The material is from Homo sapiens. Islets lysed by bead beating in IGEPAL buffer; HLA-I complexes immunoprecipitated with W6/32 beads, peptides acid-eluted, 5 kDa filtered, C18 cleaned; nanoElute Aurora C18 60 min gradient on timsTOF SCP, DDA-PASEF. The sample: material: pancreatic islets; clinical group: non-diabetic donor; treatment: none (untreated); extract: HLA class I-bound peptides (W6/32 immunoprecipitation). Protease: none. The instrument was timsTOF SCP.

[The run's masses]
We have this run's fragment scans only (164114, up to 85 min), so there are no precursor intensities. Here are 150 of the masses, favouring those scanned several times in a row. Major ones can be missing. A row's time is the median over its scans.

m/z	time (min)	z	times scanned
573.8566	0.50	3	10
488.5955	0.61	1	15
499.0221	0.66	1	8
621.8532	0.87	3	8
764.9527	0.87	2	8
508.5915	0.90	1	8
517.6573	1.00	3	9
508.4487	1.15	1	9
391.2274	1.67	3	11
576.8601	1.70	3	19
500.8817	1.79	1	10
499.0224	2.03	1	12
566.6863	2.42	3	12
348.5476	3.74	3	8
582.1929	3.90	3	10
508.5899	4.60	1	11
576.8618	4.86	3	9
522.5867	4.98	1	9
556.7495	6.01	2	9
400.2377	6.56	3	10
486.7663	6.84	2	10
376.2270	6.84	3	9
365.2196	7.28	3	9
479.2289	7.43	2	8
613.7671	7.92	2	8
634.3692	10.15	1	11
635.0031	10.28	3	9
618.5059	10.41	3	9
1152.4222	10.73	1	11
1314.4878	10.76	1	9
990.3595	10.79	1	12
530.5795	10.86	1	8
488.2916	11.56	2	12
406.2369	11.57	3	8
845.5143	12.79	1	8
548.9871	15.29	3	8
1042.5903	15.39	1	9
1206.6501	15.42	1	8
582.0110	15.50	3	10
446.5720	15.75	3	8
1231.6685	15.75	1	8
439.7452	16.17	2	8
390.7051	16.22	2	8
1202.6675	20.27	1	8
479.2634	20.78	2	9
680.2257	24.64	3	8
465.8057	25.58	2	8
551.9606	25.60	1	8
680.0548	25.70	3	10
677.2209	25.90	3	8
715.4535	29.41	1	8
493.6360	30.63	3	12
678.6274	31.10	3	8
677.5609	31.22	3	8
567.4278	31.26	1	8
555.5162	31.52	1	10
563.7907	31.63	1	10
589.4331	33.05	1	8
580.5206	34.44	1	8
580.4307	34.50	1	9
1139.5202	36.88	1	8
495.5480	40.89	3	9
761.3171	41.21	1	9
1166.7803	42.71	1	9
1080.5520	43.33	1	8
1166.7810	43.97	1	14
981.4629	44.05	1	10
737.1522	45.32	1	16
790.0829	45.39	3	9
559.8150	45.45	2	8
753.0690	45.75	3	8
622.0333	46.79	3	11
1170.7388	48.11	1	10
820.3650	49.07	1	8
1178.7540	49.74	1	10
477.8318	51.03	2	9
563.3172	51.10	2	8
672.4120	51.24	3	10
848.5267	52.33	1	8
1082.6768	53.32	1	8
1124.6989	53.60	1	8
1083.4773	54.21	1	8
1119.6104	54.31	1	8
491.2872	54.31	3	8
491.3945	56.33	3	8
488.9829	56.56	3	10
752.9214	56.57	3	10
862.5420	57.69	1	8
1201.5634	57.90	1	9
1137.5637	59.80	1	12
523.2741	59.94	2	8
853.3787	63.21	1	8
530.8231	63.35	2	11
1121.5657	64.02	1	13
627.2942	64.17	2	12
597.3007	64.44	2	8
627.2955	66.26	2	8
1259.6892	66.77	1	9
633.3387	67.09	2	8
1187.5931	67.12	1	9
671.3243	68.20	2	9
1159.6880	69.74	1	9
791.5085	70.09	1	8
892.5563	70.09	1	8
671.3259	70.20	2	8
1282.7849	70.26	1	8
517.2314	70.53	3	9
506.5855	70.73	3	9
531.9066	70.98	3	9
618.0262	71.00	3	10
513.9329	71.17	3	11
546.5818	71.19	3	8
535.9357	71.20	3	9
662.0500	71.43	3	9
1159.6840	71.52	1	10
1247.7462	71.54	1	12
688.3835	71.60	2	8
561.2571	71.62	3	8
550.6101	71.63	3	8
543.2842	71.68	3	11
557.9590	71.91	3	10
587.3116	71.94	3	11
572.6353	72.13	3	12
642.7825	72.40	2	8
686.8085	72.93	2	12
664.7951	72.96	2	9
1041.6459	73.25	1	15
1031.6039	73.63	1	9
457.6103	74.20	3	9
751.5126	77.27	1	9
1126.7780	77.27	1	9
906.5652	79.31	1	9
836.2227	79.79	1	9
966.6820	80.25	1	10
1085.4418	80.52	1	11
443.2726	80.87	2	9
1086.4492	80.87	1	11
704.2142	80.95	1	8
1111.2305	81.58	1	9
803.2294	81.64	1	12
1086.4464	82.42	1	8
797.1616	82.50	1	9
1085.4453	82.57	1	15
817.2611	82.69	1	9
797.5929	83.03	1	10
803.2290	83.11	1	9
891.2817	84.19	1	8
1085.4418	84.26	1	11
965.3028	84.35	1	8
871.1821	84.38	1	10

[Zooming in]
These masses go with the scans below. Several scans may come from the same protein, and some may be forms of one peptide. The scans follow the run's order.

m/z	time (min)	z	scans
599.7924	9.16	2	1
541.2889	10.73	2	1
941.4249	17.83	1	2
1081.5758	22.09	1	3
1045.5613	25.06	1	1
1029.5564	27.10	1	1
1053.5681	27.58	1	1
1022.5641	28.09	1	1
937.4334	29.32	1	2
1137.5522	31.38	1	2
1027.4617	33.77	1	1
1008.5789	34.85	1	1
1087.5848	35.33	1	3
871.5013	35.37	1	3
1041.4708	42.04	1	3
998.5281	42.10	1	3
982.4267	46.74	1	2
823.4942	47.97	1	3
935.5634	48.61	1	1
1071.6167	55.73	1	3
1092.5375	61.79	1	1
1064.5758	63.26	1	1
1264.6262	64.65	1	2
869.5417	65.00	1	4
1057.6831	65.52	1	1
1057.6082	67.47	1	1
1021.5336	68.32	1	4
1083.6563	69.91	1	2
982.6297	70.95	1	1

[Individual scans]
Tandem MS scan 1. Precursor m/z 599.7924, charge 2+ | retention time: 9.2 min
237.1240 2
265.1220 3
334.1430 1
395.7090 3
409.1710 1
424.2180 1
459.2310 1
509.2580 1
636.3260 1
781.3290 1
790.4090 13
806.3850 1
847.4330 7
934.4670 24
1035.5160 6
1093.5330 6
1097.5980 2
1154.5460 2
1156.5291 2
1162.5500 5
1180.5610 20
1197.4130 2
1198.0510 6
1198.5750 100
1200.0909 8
Proposed peptide: YTSGPGSRISSS
Reliability: 0.99
Source protein: Keratin, type II cytoskeletal 8 (KRT8, P05787) (or a close relative)
Fragment matches: a2 (237.1240) | b2 (265.1220) | b3-H2O (334.1430) | y8^2 (395.7090) | b4 (409.1710) | y9^2 (424.2180) | y11-H2O^2 (509.2580) | y6 (636.3260) | y8 (790.4090) | b8 (806.3850) | y9 (847.4330) | y10 (934.4670) | y11 (1035.5160) | b11 (1093.5330) | parent (1198.5750)

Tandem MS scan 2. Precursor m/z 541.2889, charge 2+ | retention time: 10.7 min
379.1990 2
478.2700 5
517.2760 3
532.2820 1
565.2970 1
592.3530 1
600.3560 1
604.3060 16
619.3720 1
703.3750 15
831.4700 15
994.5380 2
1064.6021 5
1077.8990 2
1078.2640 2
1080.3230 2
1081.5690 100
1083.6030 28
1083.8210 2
Proposed peptide: SYKVSTSGPR
Reliability: 0.99
Source protein: Keratin, type II cytoskeletal 8 (KRT8, P05787) (or a close relative)
Fragment matches: b3 (379.1990) | b4 (478.2700) | y5 (517.2760) | parent-H2O^2 (532.2820) | b5 (565.2970) | y6 (604.3060) | y7 (703.3750) | y8 (831.4700) | y9 (994.5380) | parent (1081.5690)

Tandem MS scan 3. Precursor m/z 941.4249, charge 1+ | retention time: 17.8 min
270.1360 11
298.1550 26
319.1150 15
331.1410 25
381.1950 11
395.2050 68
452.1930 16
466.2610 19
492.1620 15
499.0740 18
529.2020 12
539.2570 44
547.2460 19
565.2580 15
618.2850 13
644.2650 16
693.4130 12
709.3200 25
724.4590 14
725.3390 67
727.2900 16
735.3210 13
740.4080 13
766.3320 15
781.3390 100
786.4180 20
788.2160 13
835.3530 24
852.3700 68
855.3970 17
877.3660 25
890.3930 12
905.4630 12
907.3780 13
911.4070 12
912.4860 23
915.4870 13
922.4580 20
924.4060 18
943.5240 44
Proposed peptide: SEWGSPHAA
Reliability: 0.99
Source protein: Pancreatic polypeptide prohormone (PPY, P01298)
Fragment matches: y3 (298.1550) | int(WGS) (331.1410) | y4 (395.2050) | b5-H2O (529.2020) | y6 (539.2570) | b6 (644.2650) | y7 (725.3390) | b7 (781.3390) | b8 (852.3700) | parent-NH3 (924.4060)

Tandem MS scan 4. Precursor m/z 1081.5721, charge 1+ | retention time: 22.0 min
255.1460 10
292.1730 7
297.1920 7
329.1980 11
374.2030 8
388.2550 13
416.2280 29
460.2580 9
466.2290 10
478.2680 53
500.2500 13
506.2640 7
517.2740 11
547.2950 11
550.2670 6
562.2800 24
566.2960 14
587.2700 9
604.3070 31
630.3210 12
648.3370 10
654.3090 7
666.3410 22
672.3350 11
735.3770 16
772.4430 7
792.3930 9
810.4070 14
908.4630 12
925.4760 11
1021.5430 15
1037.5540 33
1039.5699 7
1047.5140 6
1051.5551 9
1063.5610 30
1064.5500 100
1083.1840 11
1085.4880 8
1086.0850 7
The same neutral mass as scan 2, in a different charge state, but 11 min later. Shared peaks include that scan's b4, y5 and y6.
Proposed peptide: SYKVSTSGPR
Reliability: 0.99
Source protein: Keratin, type II cytoskeletal 8 (KRT8, P05787) (or a close relative)
Fragment matches: y3 (329.1980) | y4 (416.2280) | b4 (478.2680) | y5-NH3 (500.2500) | y5 (517.2740) | b5-H2O (547.2950) | y6 (604.3070) | b6-H2O (648.3370) | b6 (666.3410) | b7-H2O (735.3770) | b8-H2O (792.3930) | b8 (810.4070) | parent-H2O (1063.5610) | parent-NH3 (1064.5500)

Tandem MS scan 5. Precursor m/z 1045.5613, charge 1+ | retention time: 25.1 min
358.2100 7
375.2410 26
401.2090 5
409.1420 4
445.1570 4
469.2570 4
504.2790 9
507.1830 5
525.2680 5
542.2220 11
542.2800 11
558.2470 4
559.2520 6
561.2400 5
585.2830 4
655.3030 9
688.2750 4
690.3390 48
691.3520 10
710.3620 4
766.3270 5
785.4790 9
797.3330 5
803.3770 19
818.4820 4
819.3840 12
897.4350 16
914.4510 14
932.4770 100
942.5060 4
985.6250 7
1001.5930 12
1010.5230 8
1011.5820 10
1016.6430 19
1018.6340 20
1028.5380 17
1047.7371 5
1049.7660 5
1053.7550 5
Proposed peptide: LLEGEESRL
Reliability: 0.75
Also possible: LLEGEESRI (0.25)
The sequence fits with Ile and with Leu.
Source protein: Keratin, type II cytoskeletal 8 (KRT8, P05787) (or a close relative)
Fragment matches for the leading candidate: y3 (375.2410) | int(EGEE) (445.1570) | y4 (504.2790) | b5 (542.2800) | y6 (690.3390) | y6+i (691.3520) | y7 (819.3840) | b8-NH3 (897.4350) | b8 (914.4510) | y8 (932.4770) | parent-NH3 (1028.5380)

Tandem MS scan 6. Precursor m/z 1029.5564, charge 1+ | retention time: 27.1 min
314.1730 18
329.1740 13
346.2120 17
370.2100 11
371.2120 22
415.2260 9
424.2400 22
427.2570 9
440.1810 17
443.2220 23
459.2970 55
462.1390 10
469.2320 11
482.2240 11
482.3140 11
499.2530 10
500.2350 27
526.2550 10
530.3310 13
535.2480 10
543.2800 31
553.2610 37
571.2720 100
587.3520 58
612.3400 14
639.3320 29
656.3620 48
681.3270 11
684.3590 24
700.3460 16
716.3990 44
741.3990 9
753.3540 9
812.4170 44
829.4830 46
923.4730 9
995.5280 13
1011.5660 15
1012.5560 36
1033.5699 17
Proposed peptide: AELEGALQKA
Reliability: 0.99
Source protein: Keratin, type II cuticular Hb3 (KRT83, P78385) (or a close relative), a common contaminant
Fragment matches: b3 (314.1730) | y3 (346.2120) | int(GALQ) (370.2100) | a4 (415.2260) | b4 (443.2220) | y4 (459.2970) | b5-H2O (482.2240) | b5 (500.2350) | y5 (530.3310) | a6 (543.2800) | b6-H2O (553.2610) | b6 (571.2720) | y6 (587.3520) | a7 (656.3620) | b7 (684.3590) | y7 (716.3990) | b8 (812.4170) | y8 (829.4830) | b9-NH3 (923.4730) | parent-H2O (1011.5660) | parent-NH3 (1012.5560)

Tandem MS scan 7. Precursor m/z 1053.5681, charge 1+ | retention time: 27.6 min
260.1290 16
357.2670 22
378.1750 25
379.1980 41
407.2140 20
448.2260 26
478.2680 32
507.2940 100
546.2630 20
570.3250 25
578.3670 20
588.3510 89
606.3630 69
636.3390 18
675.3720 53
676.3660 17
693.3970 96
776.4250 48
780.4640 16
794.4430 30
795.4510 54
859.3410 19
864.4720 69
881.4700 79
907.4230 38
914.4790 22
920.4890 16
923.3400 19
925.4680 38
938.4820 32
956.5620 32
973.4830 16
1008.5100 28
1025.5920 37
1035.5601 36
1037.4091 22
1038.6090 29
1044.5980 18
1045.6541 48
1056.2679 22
Proposed peptide: KSYKVSTSGP
Reliability: 0.99
Source protein: Keratin, type II cytoskeletal 8 (KRT8, P05787) (or a close relative)
Fragment matches: y3 (260.1290) | b3 (379.1980) | int(SYKV) (478.2680) | b4 (507.2940) | a5 (578.3670) | b5-H2O (588.3510) | b5 (606.3630) | y7 (675.3720) | b6-NH3 (676.3660) | b6 (693.3970) | b7-H2O (776.4250) | b7 (794.4430) | b8 (881.4700) | b9-H2O (920.4890) | y9 (925.4680) | b9 (938.4820) | parent-H2O (1035.5601)

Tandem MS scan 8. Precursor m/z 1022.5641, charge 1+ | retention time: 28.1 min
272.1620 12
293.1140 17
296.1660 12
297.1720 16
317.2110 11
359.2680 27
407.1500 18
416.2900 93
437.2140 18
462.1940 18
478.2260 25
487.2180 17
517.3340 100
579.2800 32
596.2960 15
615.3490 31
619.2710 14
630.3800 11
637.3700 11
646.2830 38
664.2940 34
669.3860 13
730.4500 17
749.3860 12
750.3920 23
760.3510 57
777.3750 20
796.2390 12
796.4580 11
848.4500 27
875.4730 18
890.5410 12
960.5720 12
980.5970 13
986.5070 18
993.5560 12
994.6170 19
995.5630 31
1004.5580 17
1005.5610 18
Proposed peptide: YENVTGLVK
Reliability: 0.99
Source protein: Focal adhesion kinase 1 (PTK2, Q05397)
Fragment matches: int(TGL) (272.1620) | b2 (293.1140) | y3 (359.2680) | b3 (407.1500) | y4 (416.2900) | y5 (517.3340) | b6-H2O (646.2830) | b6 (664.2940) | y7 (730.4500) | a7 (749.3860) | b7-NH3 (760.3510) | b7 (777.3750) | parent-H2O (1004.5580) | parent-H2O+i (1005.5610)

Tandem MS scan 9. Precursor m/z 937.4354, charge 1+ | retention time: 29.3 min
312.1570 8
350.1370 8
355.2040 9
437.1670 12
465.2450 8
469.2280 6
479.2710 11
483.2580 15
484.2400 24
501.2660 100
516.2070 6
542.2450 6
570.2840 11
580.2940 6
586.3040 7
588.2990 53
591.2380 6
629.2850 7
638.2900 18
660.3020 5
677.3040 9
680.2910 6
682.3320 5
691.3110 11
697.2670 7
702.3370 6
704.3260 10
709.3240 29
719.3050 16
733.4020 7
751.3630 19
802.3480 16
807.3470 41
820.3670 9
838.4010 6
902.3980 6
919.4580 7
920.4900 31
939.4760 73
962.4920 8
Proposed peptide: DAYSPGQTV
Reliability: 0.99
Source protein: Complement C5 (C5, P01031)
Fragment matches: b3 (350.1370) | b4 (437.1670) | y5-H2O (483.2580) | y5-NH3 (484.2400) | y5 (501.2660) | b5-H2O (516.2070) | y6-H2O (570.2840) | y6 (588.2990) | b6 (591.2380) | a7 (691.3110) | b7 (719.3050) | y7 (751.3630) | b8-H2O (802.3480) | b8 (820.3670)

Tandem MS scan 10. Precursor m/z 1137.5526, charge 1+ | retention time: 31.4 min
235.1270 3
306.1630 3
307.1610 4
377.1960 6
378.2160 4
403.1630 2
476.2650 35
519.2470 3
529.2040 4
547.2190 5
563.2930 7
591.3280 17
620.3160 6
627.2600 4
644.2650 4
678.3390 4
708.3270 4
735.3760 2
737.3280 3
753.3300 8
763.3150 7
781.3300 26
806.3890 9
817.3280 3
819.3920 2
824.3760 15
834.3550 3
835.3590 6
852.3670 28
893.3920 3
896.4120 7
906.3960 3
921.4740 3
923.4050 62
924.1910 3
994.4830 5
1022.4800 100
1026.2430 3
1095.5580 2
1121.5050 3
Compared with scan 3, the neutral mass is about 196.13 Da heavier. Recurring here: that scan's b6, b7 and b8. Moved by the same mass: that scan's y4 to 591.3280 (y6 here), y6 to 735.3760 (y8 here), y7 to 921.4740 (y9 here).
Proposed peptide: SEWGSPHAAVP
Reliability: 0.99
Source protein: Pancreatic polypeptide prohormone (PPY, P01298)
Fragment matches: int(PHA) (306.1630) | int(PHAA) (377.1960) | b3 (403.1630) | int(PHAAV) (476.2650) | b5-H2O (529.2040) | b5 (547.2190) | y6 (591.3280) | b6 (644.2650) | y8 (735.3760) | a7 (753.3300) | b7-H2O (763.3150) | b7 (781.3300) | a8 (824.3760) | b8-H2O (834.3550) | b8 (852.3670) | y9 (921.4740) | b9 (923.4050) | a10 (994.4830) | b10 (1022.4800)

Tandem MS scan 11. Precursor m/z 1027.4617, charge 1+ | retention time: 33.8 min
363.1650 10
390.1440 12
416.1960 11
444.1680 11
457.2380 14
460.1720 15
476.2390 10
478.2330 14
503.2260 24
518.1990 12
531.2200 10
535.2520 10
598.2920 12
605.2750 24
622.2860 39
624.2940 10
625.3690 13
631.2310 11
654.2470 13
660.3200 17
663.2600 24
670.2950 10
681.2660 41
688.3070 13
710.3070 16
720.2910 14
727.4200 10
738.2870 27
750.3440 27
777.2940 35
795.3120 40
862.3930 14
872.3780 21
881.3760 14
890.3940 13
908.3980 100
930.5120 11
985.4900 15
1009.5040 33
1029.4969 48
Proposed peptide: GYGGASGMGGIT
Reliability: 0.99
Source protein: Keratin, type II cytoskeletal 8 (KRT8, P05787) (or a close relative)
Fragment matches: y5 (478.2330) | y6 (535.2520) | y7 (622.2860) | b8-H2O (663.2600) | b8 (681.2660) | b9 (738.2870) | y9 (750.3440) | b10-H2O (777.2940) | b10 (795.3120) | b11 (908.3980)

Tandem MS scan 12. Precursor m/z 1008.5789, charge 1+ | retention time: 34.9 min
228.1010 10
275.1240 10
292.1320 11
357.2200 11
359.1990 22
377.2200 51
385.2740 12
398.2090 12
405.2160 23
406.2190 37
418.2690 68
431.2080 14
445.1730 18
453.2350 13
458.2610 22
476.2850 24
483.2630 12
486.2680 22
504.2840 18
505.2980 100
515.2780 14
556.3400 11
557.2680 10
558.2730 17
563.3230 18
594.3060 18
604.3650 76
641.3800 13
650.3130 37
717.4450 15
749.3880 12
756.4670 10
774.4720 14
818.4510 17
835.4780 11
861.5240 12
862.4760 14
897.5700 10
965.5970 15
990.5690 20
Proposed peptide: FSGLVSTGLK
Reliability: 0.99
Source protein: Elongation factor 2 (EEF2, P13639)
Fragment matches: b3 (292.1320) | int(SGLV) (357.2200) | int(STGL) (359.1990) | a4 (377.2200) | b4 (405.2160) | y4 (418.2690) | a5 (476.2850) | b5-H2O (486.2680) | b5 (504.2840) | y5 (505.2980) | y6 (604.3650) | y7 (717.4450) | b8 (749.3880) | y8-H2O (756.4670) | y8 (774.4720) | y9 (861.5240) | b9 (862.4760) | parent-H2O (990.5690)

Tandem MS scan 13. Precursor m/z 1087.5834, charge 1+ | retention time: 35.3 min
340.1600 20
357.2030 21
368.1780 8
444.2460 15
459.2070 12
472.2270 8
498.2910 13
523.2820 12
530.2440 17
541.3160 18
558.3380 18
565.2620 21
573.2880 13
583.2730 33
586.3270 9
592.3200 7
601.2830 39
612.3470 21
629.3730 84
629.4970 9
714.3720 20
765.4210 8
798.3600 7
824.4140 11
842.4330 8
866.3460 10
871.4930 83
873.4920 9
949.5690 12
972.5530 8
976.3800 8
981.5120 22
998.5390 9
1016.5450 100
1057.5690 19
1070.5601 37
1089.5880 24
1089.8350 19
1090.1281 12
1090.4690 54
Proposed peptide: SELEAALQRA
Reliability: 0.99
Source protein: Keratin, type II cytoskeletal 8 (KRT8, P05787) (or a close relative)
Fragment matches: b4 (459.2070) | b5 (530.2440) | y5-NH3 (541.3160) | y5 (558.3380) | a6 (573.2880) | b6-H2O (583.2730) | b6 (601.2830) | y6-NH3 (612.3470) | y6 (629.3730) | b7 (714.3720) | b8-H2O (824.4140) | b8 (842.4330) | y8 (871.4930) | b9-NH3 (981.5120) | b9 (998.5390) | parent-NH3 (1070.5601)

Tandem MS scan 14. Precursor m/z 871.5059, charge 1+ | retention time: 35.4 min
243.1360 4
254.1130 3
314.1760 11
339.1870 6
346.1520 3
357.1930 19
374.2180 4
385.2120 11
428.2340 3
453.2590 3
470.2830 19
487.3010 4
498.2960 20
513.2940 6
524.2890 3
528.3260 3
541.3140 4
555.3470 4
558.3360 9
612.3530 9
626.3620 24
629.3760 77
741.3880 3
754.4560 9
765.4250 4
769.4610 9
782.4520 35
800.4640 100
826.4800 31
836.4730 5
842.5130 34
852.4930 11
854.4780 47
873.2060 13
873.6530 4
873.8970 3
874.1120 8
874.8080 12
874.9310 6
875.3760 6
Against scan 13, this peptide measures about 216.08 Da lighter. Recurring here: that scan's y5 and y6. Shifted by that mass: scan 13's b4 to 243.1360 (b2 here), b6 to 385.2120 (b4 here), b7 to 498.2960 (b5 here), b8 to 626.3620 (b6 here), b9 to 782.4520 (b7 here).
Proposed peptide: LEAALQRA
Reliability: 0.98
Source protein: Keratin, type II cytoskeletal 8 (KRT8, P05787) (or a close relative)
Fragment matches: b2 (243.1360) | b3 (314.1760) | y3 (374.2180) | b4 (385.2120) | y4-NH3 (470.2830) | y4 (487.3010) | b5 (498.2960) | y5-NH3 (541.3140) | y5 (558.3360) | y6-NH3 (612.3530) | b6 (626.3620) | y6 (629.3760) | y7-NH3 (741.3880) | a7 (754.4560) | b7-NH3 (765.4250) | b7 (782.4520) | parent-NH3 (854.4780)

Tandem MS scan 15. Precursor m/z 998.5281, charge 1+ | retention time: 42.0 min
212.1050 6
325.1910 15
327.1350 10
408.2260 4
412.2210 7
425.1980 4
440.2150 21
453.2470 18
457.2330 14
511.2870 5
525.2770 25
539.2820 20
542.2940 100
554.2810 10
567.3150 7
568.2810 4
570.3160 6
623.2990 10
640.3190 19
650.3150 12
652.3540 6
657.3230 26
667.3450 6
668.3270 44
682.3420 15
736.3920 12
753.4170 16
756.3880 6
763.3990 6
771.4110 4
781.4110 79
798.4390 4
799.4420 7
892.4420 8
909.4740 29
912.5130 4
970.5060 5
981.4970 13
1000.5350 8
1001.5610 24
Proposed peptide: LEVDPNIQA
Reliability: 0.99
Source protein: Keratin, type II cytoskeletal 8 (KRT8, P05787) (or a close relative)
Fragment matches: int(PN) (212.1050) | int(PNI) (325.1910) | int(DPN) (327.1350) | int(DPNI) (440.2150) | int(PNIQ) (453.2470) | b4 (457.2330) | y5-NH3 (525.2770) | y5 (542.2940) | b5 (554.2810) | b6-H2O (650.3150) | y6 (657.3230) | b6 (668.3270) | a7 (753.4170) | y7 (756.3880) | b7-H2O (763.3990) | b7 (781.4110) | b8-NH3 (892.4420) | b8 (909.4740) | parent-NH3 (981.4970)

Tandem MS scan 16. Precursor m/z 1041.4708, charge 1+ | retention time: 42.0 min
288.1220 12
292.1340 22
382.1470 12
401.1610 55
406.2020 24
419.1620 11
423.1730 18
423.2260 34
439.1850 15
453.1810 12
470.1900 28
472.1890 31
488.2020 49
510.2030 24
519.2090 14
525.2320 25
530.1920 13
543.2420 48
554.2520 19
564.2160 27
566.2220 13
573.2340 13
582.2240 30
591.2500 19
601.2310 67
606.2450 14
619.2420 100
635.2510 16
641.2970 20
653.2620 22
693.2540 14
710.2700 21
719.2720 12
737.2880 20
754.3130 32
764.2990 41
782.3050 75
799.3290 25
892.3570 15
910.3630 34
Proposed peptide: AEAESMYQI
Reliability: 0.99
Source protein: Keratin, type II cytoskeletal 8 (KRT8, P05787) (or a close relative)
Fragment matches: int(AES) (288.1220) | int(YQ) (292.1340) | int(SMY) (382.1470) | b4 (401.1610) | int(AESM) (419.1620) | int(MYQ) (423.1730) | y3 (423.2260) | b5-H2O (470.1900) | b5 (488.2020) | int(SMYQ) (510.2030) | a6 (591.2500) | b6-H2O (601.2310) | b6 (619.2420) | y5 (641.2970) | a7 (754.3130) | b7-H2O (764.2990) | b7 (782.3050) | b8-H2O (892.3570) | b8 (910.3630)

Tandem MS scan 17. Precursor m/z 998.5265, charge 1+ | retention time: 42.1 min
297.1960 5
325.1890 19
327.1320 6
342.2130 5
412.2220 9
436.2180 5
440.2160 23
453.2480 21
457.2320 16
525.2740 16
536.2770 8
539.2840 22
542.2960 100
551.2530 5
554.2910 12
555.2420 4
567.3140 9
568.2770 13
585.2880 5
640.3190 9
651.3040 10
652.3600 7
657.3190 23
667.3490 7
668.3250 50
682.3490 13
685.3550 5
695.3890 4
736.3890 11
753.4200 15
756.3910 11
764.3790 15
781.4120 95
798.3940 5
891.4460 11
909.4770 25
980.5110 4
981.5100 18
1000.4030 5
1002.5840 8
Same precursor as scan 15 and at about the same time. Recurring here: scan 15's b4, b5, b6, b7, b8, y5, y6 and y7.
Proposed peptide: LEVDPNIQA
Reliability: 0.99
Source protein: Keratin, type II cytoskeletal 8 (KRT8, P05787) (or a close relative)
Fragment matches: int(PNI) (325.1890) | int(DPN) (327.1320) | b3 (342.2130) | int(DPNI) (440.2160) | int(PNIQ) (453.2480) | b4 (457.2320) | y5-NH3 (525.2740) | b5-H2O (536.2770) | y5 (542.2960) | b5 (554.2910) | b6-NH3 (651.3040) | y6 (657.3190) | b6 (668.3250) | a7 (753.4200) | y7 (756.3910) | b7-NH3 (764.3790) | b7 (781.4120) | b8-H2O (891.4460) | b8 (909.4770) | parent-H2O (980.5110) | parent-NH3 (981.5100)

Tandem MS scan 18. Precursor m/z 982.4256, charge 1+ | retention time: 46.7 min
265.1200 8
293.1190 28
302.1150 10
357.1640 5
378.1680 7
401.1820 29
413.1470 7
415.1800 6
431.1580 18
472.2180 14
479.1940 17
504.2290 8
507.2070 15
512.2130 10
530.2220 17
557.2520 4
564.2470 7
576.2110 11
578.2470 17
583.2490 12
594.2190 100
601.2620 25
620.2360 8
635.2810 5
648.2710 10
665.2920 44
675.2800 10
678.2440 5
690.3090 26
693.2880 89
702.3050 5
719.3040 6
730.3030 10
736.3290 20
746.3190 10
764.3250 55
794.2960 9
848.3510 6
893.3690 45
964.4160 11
Proposed peptide: YEWDVAEA
Reliability: 0.99
Source protein: Elongation factor 2 (EEF2, P13639)
Fragment matches: a2 (265.1200) | int(WD) (302.1150) | int(WDV) (401.1820) | int(EWD-H2O) (413.1470) | int(DVAE) (415.1800) | int(EWD) (431.1580) | int(WDVA) (472.2180) | b3 (479.1940) | y5 (504.2290) | int(EWDV) (530.2220) | b4-H2O (576.2110) | b4 (594.2190) | a5 (665.2920) | b5-H2O (675.2800) | y6 (690.3090) | b5 (693.2880) | a6 (736.3290) | b6-H2O (746.3190) | b6 (764.3250) | b7 (893.3690)

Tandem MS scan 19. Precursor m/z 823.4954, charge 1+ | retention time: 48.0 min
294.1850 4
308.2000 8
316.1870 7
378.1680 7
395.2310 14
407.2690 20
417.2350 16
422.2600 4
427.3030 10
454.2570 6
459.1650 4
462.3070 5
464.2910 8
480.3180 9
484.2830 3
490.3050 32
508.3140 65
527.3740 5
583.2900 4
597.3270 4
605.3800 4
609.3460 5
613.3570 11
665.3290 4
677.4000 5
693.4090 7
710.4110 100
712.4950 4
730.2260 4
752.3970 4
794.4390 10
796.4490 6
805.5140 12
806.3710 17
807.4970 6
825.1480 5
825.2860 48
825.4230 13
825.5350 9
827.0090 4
Proposed peptide: IPPVTPSI
Reliability: 0.85
Also possible: LPPVTSPL (0.10)
The fragments do not clearly separate these candidates.
Source protein: Arrestin domain-containing protein 4 (ARRDC4, Q8NCT1)
Fragment matches for the leading candidate: int(PPV) (294.1850) | b3 (308.2000) | y3 (316.1870) | int(PPVT) (395.2310) | b4 (407.2690) | y4 (417.2350) | a5 (480.3180) | b5-H2O (490.3050) | b5 (508.3140) | y6 (613.3570) | y7 (710.4110)

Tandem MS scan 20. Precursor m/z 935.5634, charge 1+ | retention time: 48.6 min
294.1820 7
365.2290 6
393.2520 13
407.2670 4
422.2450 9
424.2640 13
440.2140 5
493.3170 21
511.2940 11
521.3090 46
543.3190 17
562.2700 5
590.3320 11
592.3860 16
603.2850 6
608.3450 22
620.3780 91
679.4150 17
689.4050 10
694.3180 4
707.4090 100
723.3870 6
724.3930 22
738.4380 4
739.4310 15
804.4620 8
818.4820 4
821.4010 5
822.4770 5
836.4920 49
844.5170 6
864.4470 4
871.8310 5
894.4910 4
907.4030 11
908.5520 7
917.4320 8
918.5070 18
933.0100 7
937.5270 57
Proposed peptide: VPPVQVSPL
Reliability: 0.99
Source protein: ATP synthase F(0) complex subunit e, mitochondrial (ATP5ME, P56385)
Fragment matches: b3 (294.1820) | b4 (393.2520) | int(PPVQ) (422.2450) | a5 (493.3170) | int(PVQVS) (511.2940) | b5 (521.3090) | y5 (543.3190) | a6 (592.3860) | int(PPVQVS) (608.3450) | b6 (620.3780) | a7 (679.4150) | b7-H2O (689.4050) | b7 (707.4090) | y7 (739.4310) | b8 (804.4620) | y8-H2O (818.4820) | y8 (836.4920)

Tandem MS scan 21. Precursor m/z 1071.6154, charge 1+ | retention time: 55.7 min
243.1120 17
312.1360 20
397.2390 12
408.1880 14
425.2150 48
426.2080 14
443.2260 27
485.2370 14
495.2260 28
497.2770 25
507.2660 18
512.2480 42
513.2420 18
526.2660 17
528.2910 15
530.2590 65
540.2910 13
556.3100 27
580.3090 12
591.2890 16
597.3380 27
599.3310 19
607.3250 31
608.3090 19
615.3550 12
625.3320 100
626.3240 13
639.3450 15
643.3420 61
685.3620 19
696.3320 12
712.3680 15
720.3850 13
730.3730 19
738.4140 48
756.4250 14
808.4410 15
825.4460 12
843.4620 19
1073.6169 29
Proposed peptide: TVNQSLLSPL
Reliability: 0.99
Source protein: Keratin, type II cytoskeletal 8 (KRT8, P05787) (or a close relative)
Fragment matches: int(NQ) (243.1120) | b4 (443.2260) | b5-H2O (512.2480) | b5 (530.2590) | a6 (615.3550) | b6-H2O (625.3320) | b6 (643.3420) | b7-H2O (738.4140) | b7 (756.4250) | b8-H2O (825.4460) | b8 (843.4620)

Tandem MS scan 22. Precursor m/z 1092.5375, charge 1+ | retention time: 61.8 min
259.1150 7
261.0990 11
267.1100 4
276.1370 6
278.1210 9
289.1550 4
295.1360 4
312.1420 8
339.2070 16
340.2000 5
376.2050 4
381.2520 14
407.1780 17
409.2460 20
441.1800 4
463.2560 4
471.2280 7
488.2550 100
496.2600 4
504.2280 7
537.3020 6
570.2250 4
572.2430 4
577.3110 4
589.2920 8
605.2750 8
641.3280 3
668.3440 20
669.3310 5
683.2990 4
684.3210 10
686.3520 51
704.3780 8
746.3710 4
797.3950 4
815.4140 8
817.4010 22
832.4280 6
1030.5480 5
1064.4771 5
Proposed peptide: FQMPTPIQM
Reliability: 0.99
Source protein: Probable ATP-dependent RNA helicase DDX52 (DDX52, Q9Y2R4)
Fragment matches: b2 (276.1370) | y2 (278.1210) | int(PIQ) (339.2070) | b3 (407.1780) | int(PTPI) (409.2460) | y4-NH3 (471.2280) | y4 (488.2550) | b4 (504.2280) | int(PTPIQ) (537.3020) | y5 (589.2920) | b5 (605.2750) | y6-H2O (668.3440) | y6-NH3 (669.3310) | b6-H2O (684.3210) | y6 (686.3520) | b7-H2O (797.3950) | b7 (815.4140) | y7 (817.4010)

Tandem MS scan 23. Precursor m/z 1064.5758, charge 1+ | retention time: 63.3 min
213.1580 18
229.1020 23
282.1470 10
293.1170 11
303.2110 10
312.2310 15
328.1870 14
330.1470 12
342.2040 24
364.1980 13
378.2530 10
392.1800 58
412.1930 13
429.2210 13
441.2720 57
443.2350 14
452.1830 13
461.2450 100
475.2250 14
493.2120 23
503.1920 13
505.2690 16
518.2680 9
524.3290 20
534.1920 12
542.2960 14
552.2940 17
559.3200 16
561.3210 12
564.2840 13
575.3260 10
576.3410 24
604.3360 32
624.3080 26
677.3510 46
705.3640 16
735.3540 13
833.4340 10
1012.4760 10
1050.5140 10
Proposed peptide: VLVEYPMTL
Reliability: 0.60
Also possible: LVDIYPTML (0.40)
The fragments do not clearly separate these candidates.
Source protein: Biliverdin reductase A (BLVRA, P53004), if the peptide is right
Fragment matches for the leading candidate: b2 (213.1580) | b3 (312.2310) | int(PMT) (330.1470) | int(LVE) (342.2040) | int(VEY) (392.1800) | b4 (441.2720) | y4-H2O (443.2350) | y4 (461.2450) | int(YPMT) (493.2120) | int(LVEY) (505.2690) | a5 (576.3410) | b5 (604.3360) | y5 (624.3080)

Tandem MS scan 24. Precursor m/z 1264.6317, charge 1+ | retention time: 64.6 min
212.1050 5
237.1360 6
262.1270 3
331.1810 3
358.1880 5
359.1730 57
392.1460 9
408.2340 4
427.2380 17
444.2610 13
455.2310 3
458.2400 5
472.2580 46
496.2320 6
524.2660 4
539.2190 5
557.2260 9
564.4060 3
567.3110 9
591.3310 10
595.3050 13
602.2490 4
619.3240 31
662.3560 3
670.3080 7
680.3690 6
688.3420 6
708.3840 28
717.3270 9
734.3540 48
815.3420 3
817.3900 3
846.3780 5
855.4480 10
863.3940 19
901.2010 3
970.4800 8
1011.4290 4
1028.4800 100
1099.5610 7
Proposed peptide: HVPNFIFDEF
Reliability: 0.90
Source protein: WASH complex subunit 5 (WASHC5, Q12768)
Fragment matches: b2 (237.1360) | int(PNF) (359.1730) | y3-H2O (392.1460) | int(FIF) (408.2340) | int(VPNF) (458.2400) | int(PNFI) (472.2580) | y4-H2O (539.2190) | y4 (557.2260) | a5 (567.3110) | b5 (595.3050) | int(PNFIF) (619.3240) | y5 (670.3080) | b6 (708.3840) | int(PNFIFD) (734.3540) | y6 (817.3900) | b7 (855.4480) | b8 (970.4800) | y8-NH3 (1011.4290) | y8 (1028.4800)

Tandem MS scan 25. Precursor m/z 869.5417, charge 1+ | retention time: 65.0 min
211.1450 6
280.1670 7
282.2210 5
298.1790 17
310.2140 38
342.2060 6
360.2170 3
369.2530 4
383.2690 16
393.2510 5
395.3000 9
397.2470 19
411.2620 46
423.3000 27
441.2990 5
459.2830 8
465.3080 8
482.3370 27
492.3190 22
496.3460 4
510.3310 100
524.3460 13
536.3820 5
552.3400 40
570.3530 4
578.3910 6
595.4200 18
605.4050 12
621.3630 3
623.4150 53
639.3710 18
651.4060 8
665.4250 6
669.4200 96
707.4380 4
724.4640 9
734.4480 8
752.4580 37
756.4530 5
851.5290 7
Proposed peptide: LSPLVLEV
Reliability: 0.99
Source protein: Keratin, type II cytoskeletal 8 (KRT8, P05787) (or a close relative)
Fragment matches: int(PL) (211.1450) | b3 (298.1790) | int(PLV) (310.2140) | y3-H2O (342.2060) | y3 (360.2170) | a4 (383.2690) | b4-H2O (393.2510) | int(SPLV) (397.2470) | b4 (411.2620) | int(PLVL) (423.3000) | y4 (459.2830) | a5 (482.3370) | b5-H2O (492.3190) | b5 (510.3310) | int(PLVLE) (552.3400) | a6 (595.4200) | b6-H2O (605.4050) | b6 (623.4150) | y6-H2O (651.4060) | y6 (669.4200) | a7 (724.4640) | b7-H2O (734.4480) | b7 (752.4580) | y7 (756.4530) | parent-H2O (851.5290)

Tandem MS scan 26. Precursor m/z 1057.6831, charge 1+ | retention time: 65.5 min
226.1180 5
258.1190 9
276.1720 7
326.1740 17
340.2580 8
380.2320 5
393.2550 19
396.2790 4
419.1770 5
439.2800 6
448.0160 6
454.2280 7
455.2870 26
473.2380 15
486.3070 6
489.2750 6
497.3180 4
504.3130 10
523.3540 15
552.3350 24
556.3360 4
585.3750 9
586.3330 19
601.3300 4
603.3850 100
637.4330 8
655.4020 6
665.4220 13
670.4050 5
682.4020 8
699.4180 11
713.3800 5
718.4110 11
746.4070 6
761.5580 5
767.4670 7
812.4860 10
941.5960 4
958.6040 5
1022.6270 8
Proposed peptide: LILDPIFKV
Reliability: 0.99
Source protein: Elongation factor 2 (EEF2, P13639)
Fragment matches: int(FK) (276.1720) | int(LDP) (326.1740) | b3 (340.2580) | y3 (393.2550) | b4 (455.2870) | int(DPIF) (473.2380) | int(PIFK) (486.3070) | b5 (552.3350) | y5 (603.3850) | a6 (637.4330) | b6 (665.4220) | y6 (718.4110) | b7 (812.4860)

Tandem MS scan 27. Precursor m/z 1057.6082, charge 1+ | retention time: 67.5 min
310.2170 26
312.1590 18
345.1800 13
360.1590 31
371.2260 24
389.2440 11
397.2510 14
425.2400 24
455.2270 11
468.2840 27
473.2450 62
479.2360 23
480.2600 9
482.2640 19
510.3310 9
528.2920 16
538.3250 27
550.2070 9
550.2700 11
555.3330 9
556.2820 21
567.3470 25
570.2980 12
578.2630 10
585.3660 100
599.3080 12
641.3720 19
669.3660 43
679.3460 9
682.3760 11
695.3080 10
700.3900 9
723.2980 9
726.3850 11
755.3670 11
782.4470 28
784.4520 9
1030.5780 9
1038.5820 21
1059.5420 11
Proposed peptide: IMIDPVLGTV
Reliability: 0.99
Source protein: Elongation factor 2 (EEF2, P13639)
Fragment matches: int(PVL) (310.2170) | int(DPV) (312.1590) | int(MID) (360.1590) | y4-H2O (371.2260) | y4 (389.2440) | int(IDPV) (425.2400) | int(PVLGT) (468.2840) | b4 (473.2450) | y6-H2O (567.3470) | b5 (570.2980) | y6 (585.3660) | a6 (641.3720) | b6 (669.3660) | y7-H2O (682.3760) | y7 (700.3900) | b7 (782.4470)

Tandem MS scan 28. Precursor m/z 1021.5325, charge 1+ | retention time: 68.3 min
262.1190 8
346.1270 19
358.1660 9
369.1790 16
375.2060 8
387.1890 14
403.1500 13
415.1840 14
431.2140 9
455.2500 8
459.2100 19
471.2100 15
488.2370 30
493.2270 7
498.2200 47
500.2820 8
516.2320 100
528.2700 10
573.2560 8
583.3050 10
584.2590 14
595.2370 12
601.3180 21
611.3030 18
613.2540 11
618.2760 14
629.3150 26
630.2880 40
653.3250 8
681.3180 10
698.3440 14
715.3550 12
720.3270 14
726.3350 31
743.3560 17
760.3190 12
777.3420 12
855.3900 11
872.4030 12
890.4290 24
Proposed peptide: GLTDEINFL
Reliability: 0.98
Source protein: Keratin, type II cytoskeletal 8 (KRT8, P05787) (or a close relative)
Fragment matches: int(NF) (262.1190) | int(TDE) (346.1270) | int(DEI) (358.1660) | b4-H2O (369.1790) | y3-H2O (375.2060) | b4 (387.1890) | int(LTDE) (459.2100) | a5 (488.2370) | b5-H2O (498.2200) | b5 (516.2320) | a6 (601.3180) | b6-H2O (611.3030) | b6 (629.3150) | a7 (715.3550) | b7-NH3 (726.3350) | b7 (743.3560) | b8 (890.4290)

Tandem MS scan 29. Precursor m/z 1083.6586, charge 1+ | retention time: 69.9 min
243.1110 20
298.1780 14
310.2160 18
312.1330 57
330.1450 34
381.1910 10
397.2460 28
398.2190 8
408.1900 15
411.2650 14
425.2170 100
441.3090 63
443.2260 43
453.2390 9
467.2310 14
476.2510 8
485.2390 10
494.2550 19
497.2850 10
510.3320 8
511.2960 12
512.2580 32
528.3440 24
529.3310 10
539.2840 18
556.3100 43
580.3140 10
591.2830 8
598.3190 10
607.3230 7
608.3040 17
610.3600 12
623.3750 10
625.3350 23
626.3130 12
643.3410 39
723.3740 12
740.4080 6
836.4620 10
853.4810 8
Proposed peptide: NQSLLSPLVL
Reliability: 0.99
Source protein: Keratin, type II cytoskeletal 8 (KRT8, P05787) (or a close relative)
Fragment matches: b2 (243.1110) | int(LSP) (298.1780) | int(PLV) (310.2160) | b3 (330.1450) | int(SPLV) (397.2460) | int(LLSP) (411.2650) | y4 (441.3090) | b4 (443.2260) | y5-H2O (510.3320) | y5 (528.3440) | b5-NH3 (539.2840) | b5 (556.3100) | b6-H2O (625.3350) | b6-NH3 (626.3130) | b6 (643.3410) | b7-NH3 (723.3740) | b7 (740.4080) | b8-NH3 (836.4620) | b8 (853.4810)

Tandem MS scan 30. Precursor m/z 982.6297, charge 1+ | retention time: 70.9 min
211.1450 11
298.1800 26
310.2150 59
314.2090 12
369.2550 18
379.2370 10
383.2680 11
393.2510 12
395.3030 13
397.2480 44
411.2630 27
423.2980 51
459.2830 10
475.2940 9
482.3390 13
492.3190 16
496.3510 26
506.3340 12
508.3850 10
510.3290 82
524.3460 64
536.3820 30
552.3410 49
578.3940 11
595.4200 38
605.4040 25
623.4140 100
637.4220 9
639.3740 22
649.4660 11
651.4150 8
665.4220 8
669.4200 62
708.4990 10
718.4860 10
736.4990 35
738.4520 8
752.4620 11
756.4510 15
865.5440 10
Compared with scan 25, the neutral mass is about 113.09 Da heavier. Shared peaks include scan 25's y4, y6 and y7. Moved by the same mass: scan 25's b3 to 411.2630 (b4 here), b4 to 524.3460 (b5 here), b5 to 623.4140 (b6 here), b6 to 736.4990 (b7 here), b7 to 865.5440 (b8 here).
Proposed peptide: LLSPLVLEV
Reliability: 0.99
Source protein: Keratin, type II cytoskeletal 8 (KRT8, P05787) (or a close relative)
Fragment matches: int(PL) (211.1450) | int(LSP) (298.1800) | int(PLV) (310.2150) | b3 (314.2090) | a4 (383.2680) | b4-H2O (393.2510) | int(SPLV) (397.2480) | b4 (411.2630) | int(PLVL) (423.2980) | y4 (459.2830) | a5 (496.3510) | b5-H2O (506.3340) | b5 (524.3460) | int(PLVLE) (552.3410) | a6 (595.4200) | b6-H2O (605.4040) | b6 (623.4140) | y6-H2O (651.4150) | y6 (669.4200) | a7 (708.4990) | b7-H2O (718.4860) | b7 (736.4990) | y7 (756.4510) | b8 (865.5440)

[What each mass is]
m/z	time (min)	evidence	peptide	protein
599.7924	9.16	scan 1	YTSGPGSRISSS	KRT8 (or a close relative)
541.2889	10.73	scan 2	SYKVSTSGPR	KRT8 (or a close relative)
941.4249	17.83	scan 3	SEWGSPHAA	PPY
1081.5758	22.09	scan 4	SYKVSTSGPR	KRT8 (or a close relative)
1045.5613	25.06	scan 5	LLEGEESRL (I or L uncertain)	KRT8 (or a close relative)
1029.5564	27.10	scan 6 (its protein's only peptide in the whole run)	AELEGALQKA	KRT83 (or a close relative), a contaminant (rests on one peptide)
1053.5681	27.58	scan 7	KSYKVSTSGP	KRT8 (or a close relative)
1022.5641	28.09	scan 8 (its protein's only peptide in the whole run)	YENVTGLVK	PTK2 (rests on one peptide)
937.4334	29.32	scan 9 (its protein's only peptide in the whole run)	DAYSPGQTV	C5 (rests on one peptide)
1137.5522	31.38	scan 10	SEWGSPHAAVP	PPY
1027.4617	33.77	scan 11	GYGGASGMGGIT	KRT8 (or a close relative)
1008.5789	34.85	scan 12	FSGLVSTGLK	EEF2
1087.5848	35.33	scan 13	SELEAALQRA	KRT8 (or a close relative)
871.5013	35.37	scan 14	LEAALQRA	KRT8 (or a close relative)
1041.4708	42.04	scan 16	AEAESMYQI	KRT8 (or a close relative)
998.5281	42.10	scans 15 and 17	LEVDPNIQA	KRT8 (or a close relative)
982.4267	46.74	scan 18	YEWDVAEA	EEF2
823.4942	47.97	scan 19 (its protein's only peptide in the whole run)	IPPVTPSI	ARRDC4 (rests on one peptide)
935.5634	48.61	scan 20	VPPVQVSPL	ATP5ME
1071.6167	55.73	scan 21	TVNQSLLSPL	KRT8 (or a close relative)
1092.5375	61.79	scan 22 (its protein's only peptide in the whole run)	FQMPTPIQM	DDX52 (rests on one peptide)
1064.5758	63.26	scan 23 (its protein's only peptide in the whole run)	VLVEYPMTL (uncertain)	BLVRA, if the peptide is right (rests on one peptide)
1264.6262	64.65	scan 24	HVPNFIFDEF	WASHC5
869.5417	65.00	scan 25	LSPLVLEV	KRT8 (or a close relative)
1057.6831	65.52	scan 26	LILDPIFKV	EEF2
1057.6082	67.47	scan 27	IMIDPVLGTV	EEF2
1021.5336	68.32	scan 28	GLTDEINFL	KRT8 (or a close relative)
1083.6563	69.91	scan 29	NQSLLSPLVL	KRT8 (or a close relative)
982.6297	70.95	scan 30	LLSPLVLEV	KRT8 (or a close relative)

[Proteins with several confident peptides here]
- Scans 1, 2, 4, 5, 7, 11, 13, 14, 15, 16, 17, 21, 25, 28, 29 and 30: 14 peptides of Keratin, type II cytoskeletal 8 (KRT8, P05787). These scans cover residues 8-18, 25-36, 53-64, 67-86, 216-224, 276-284, 354-363 and 394-402 of its 483 residues. 1 of the peptides could also come from a close relative.
- Scans 3 and 10: 2 peptides of Pancreatic polypeptide prohormone (PPY, P01298). These scans cover residues 77-87 of its 95 residues.
- Scans 12, 18, 26 and 27: 4 peptides of Elongation factor 2 (EEF2, P13639). These scans cover residues 203-212, 292-300, 417-426 and 639-646 of its 858 residues.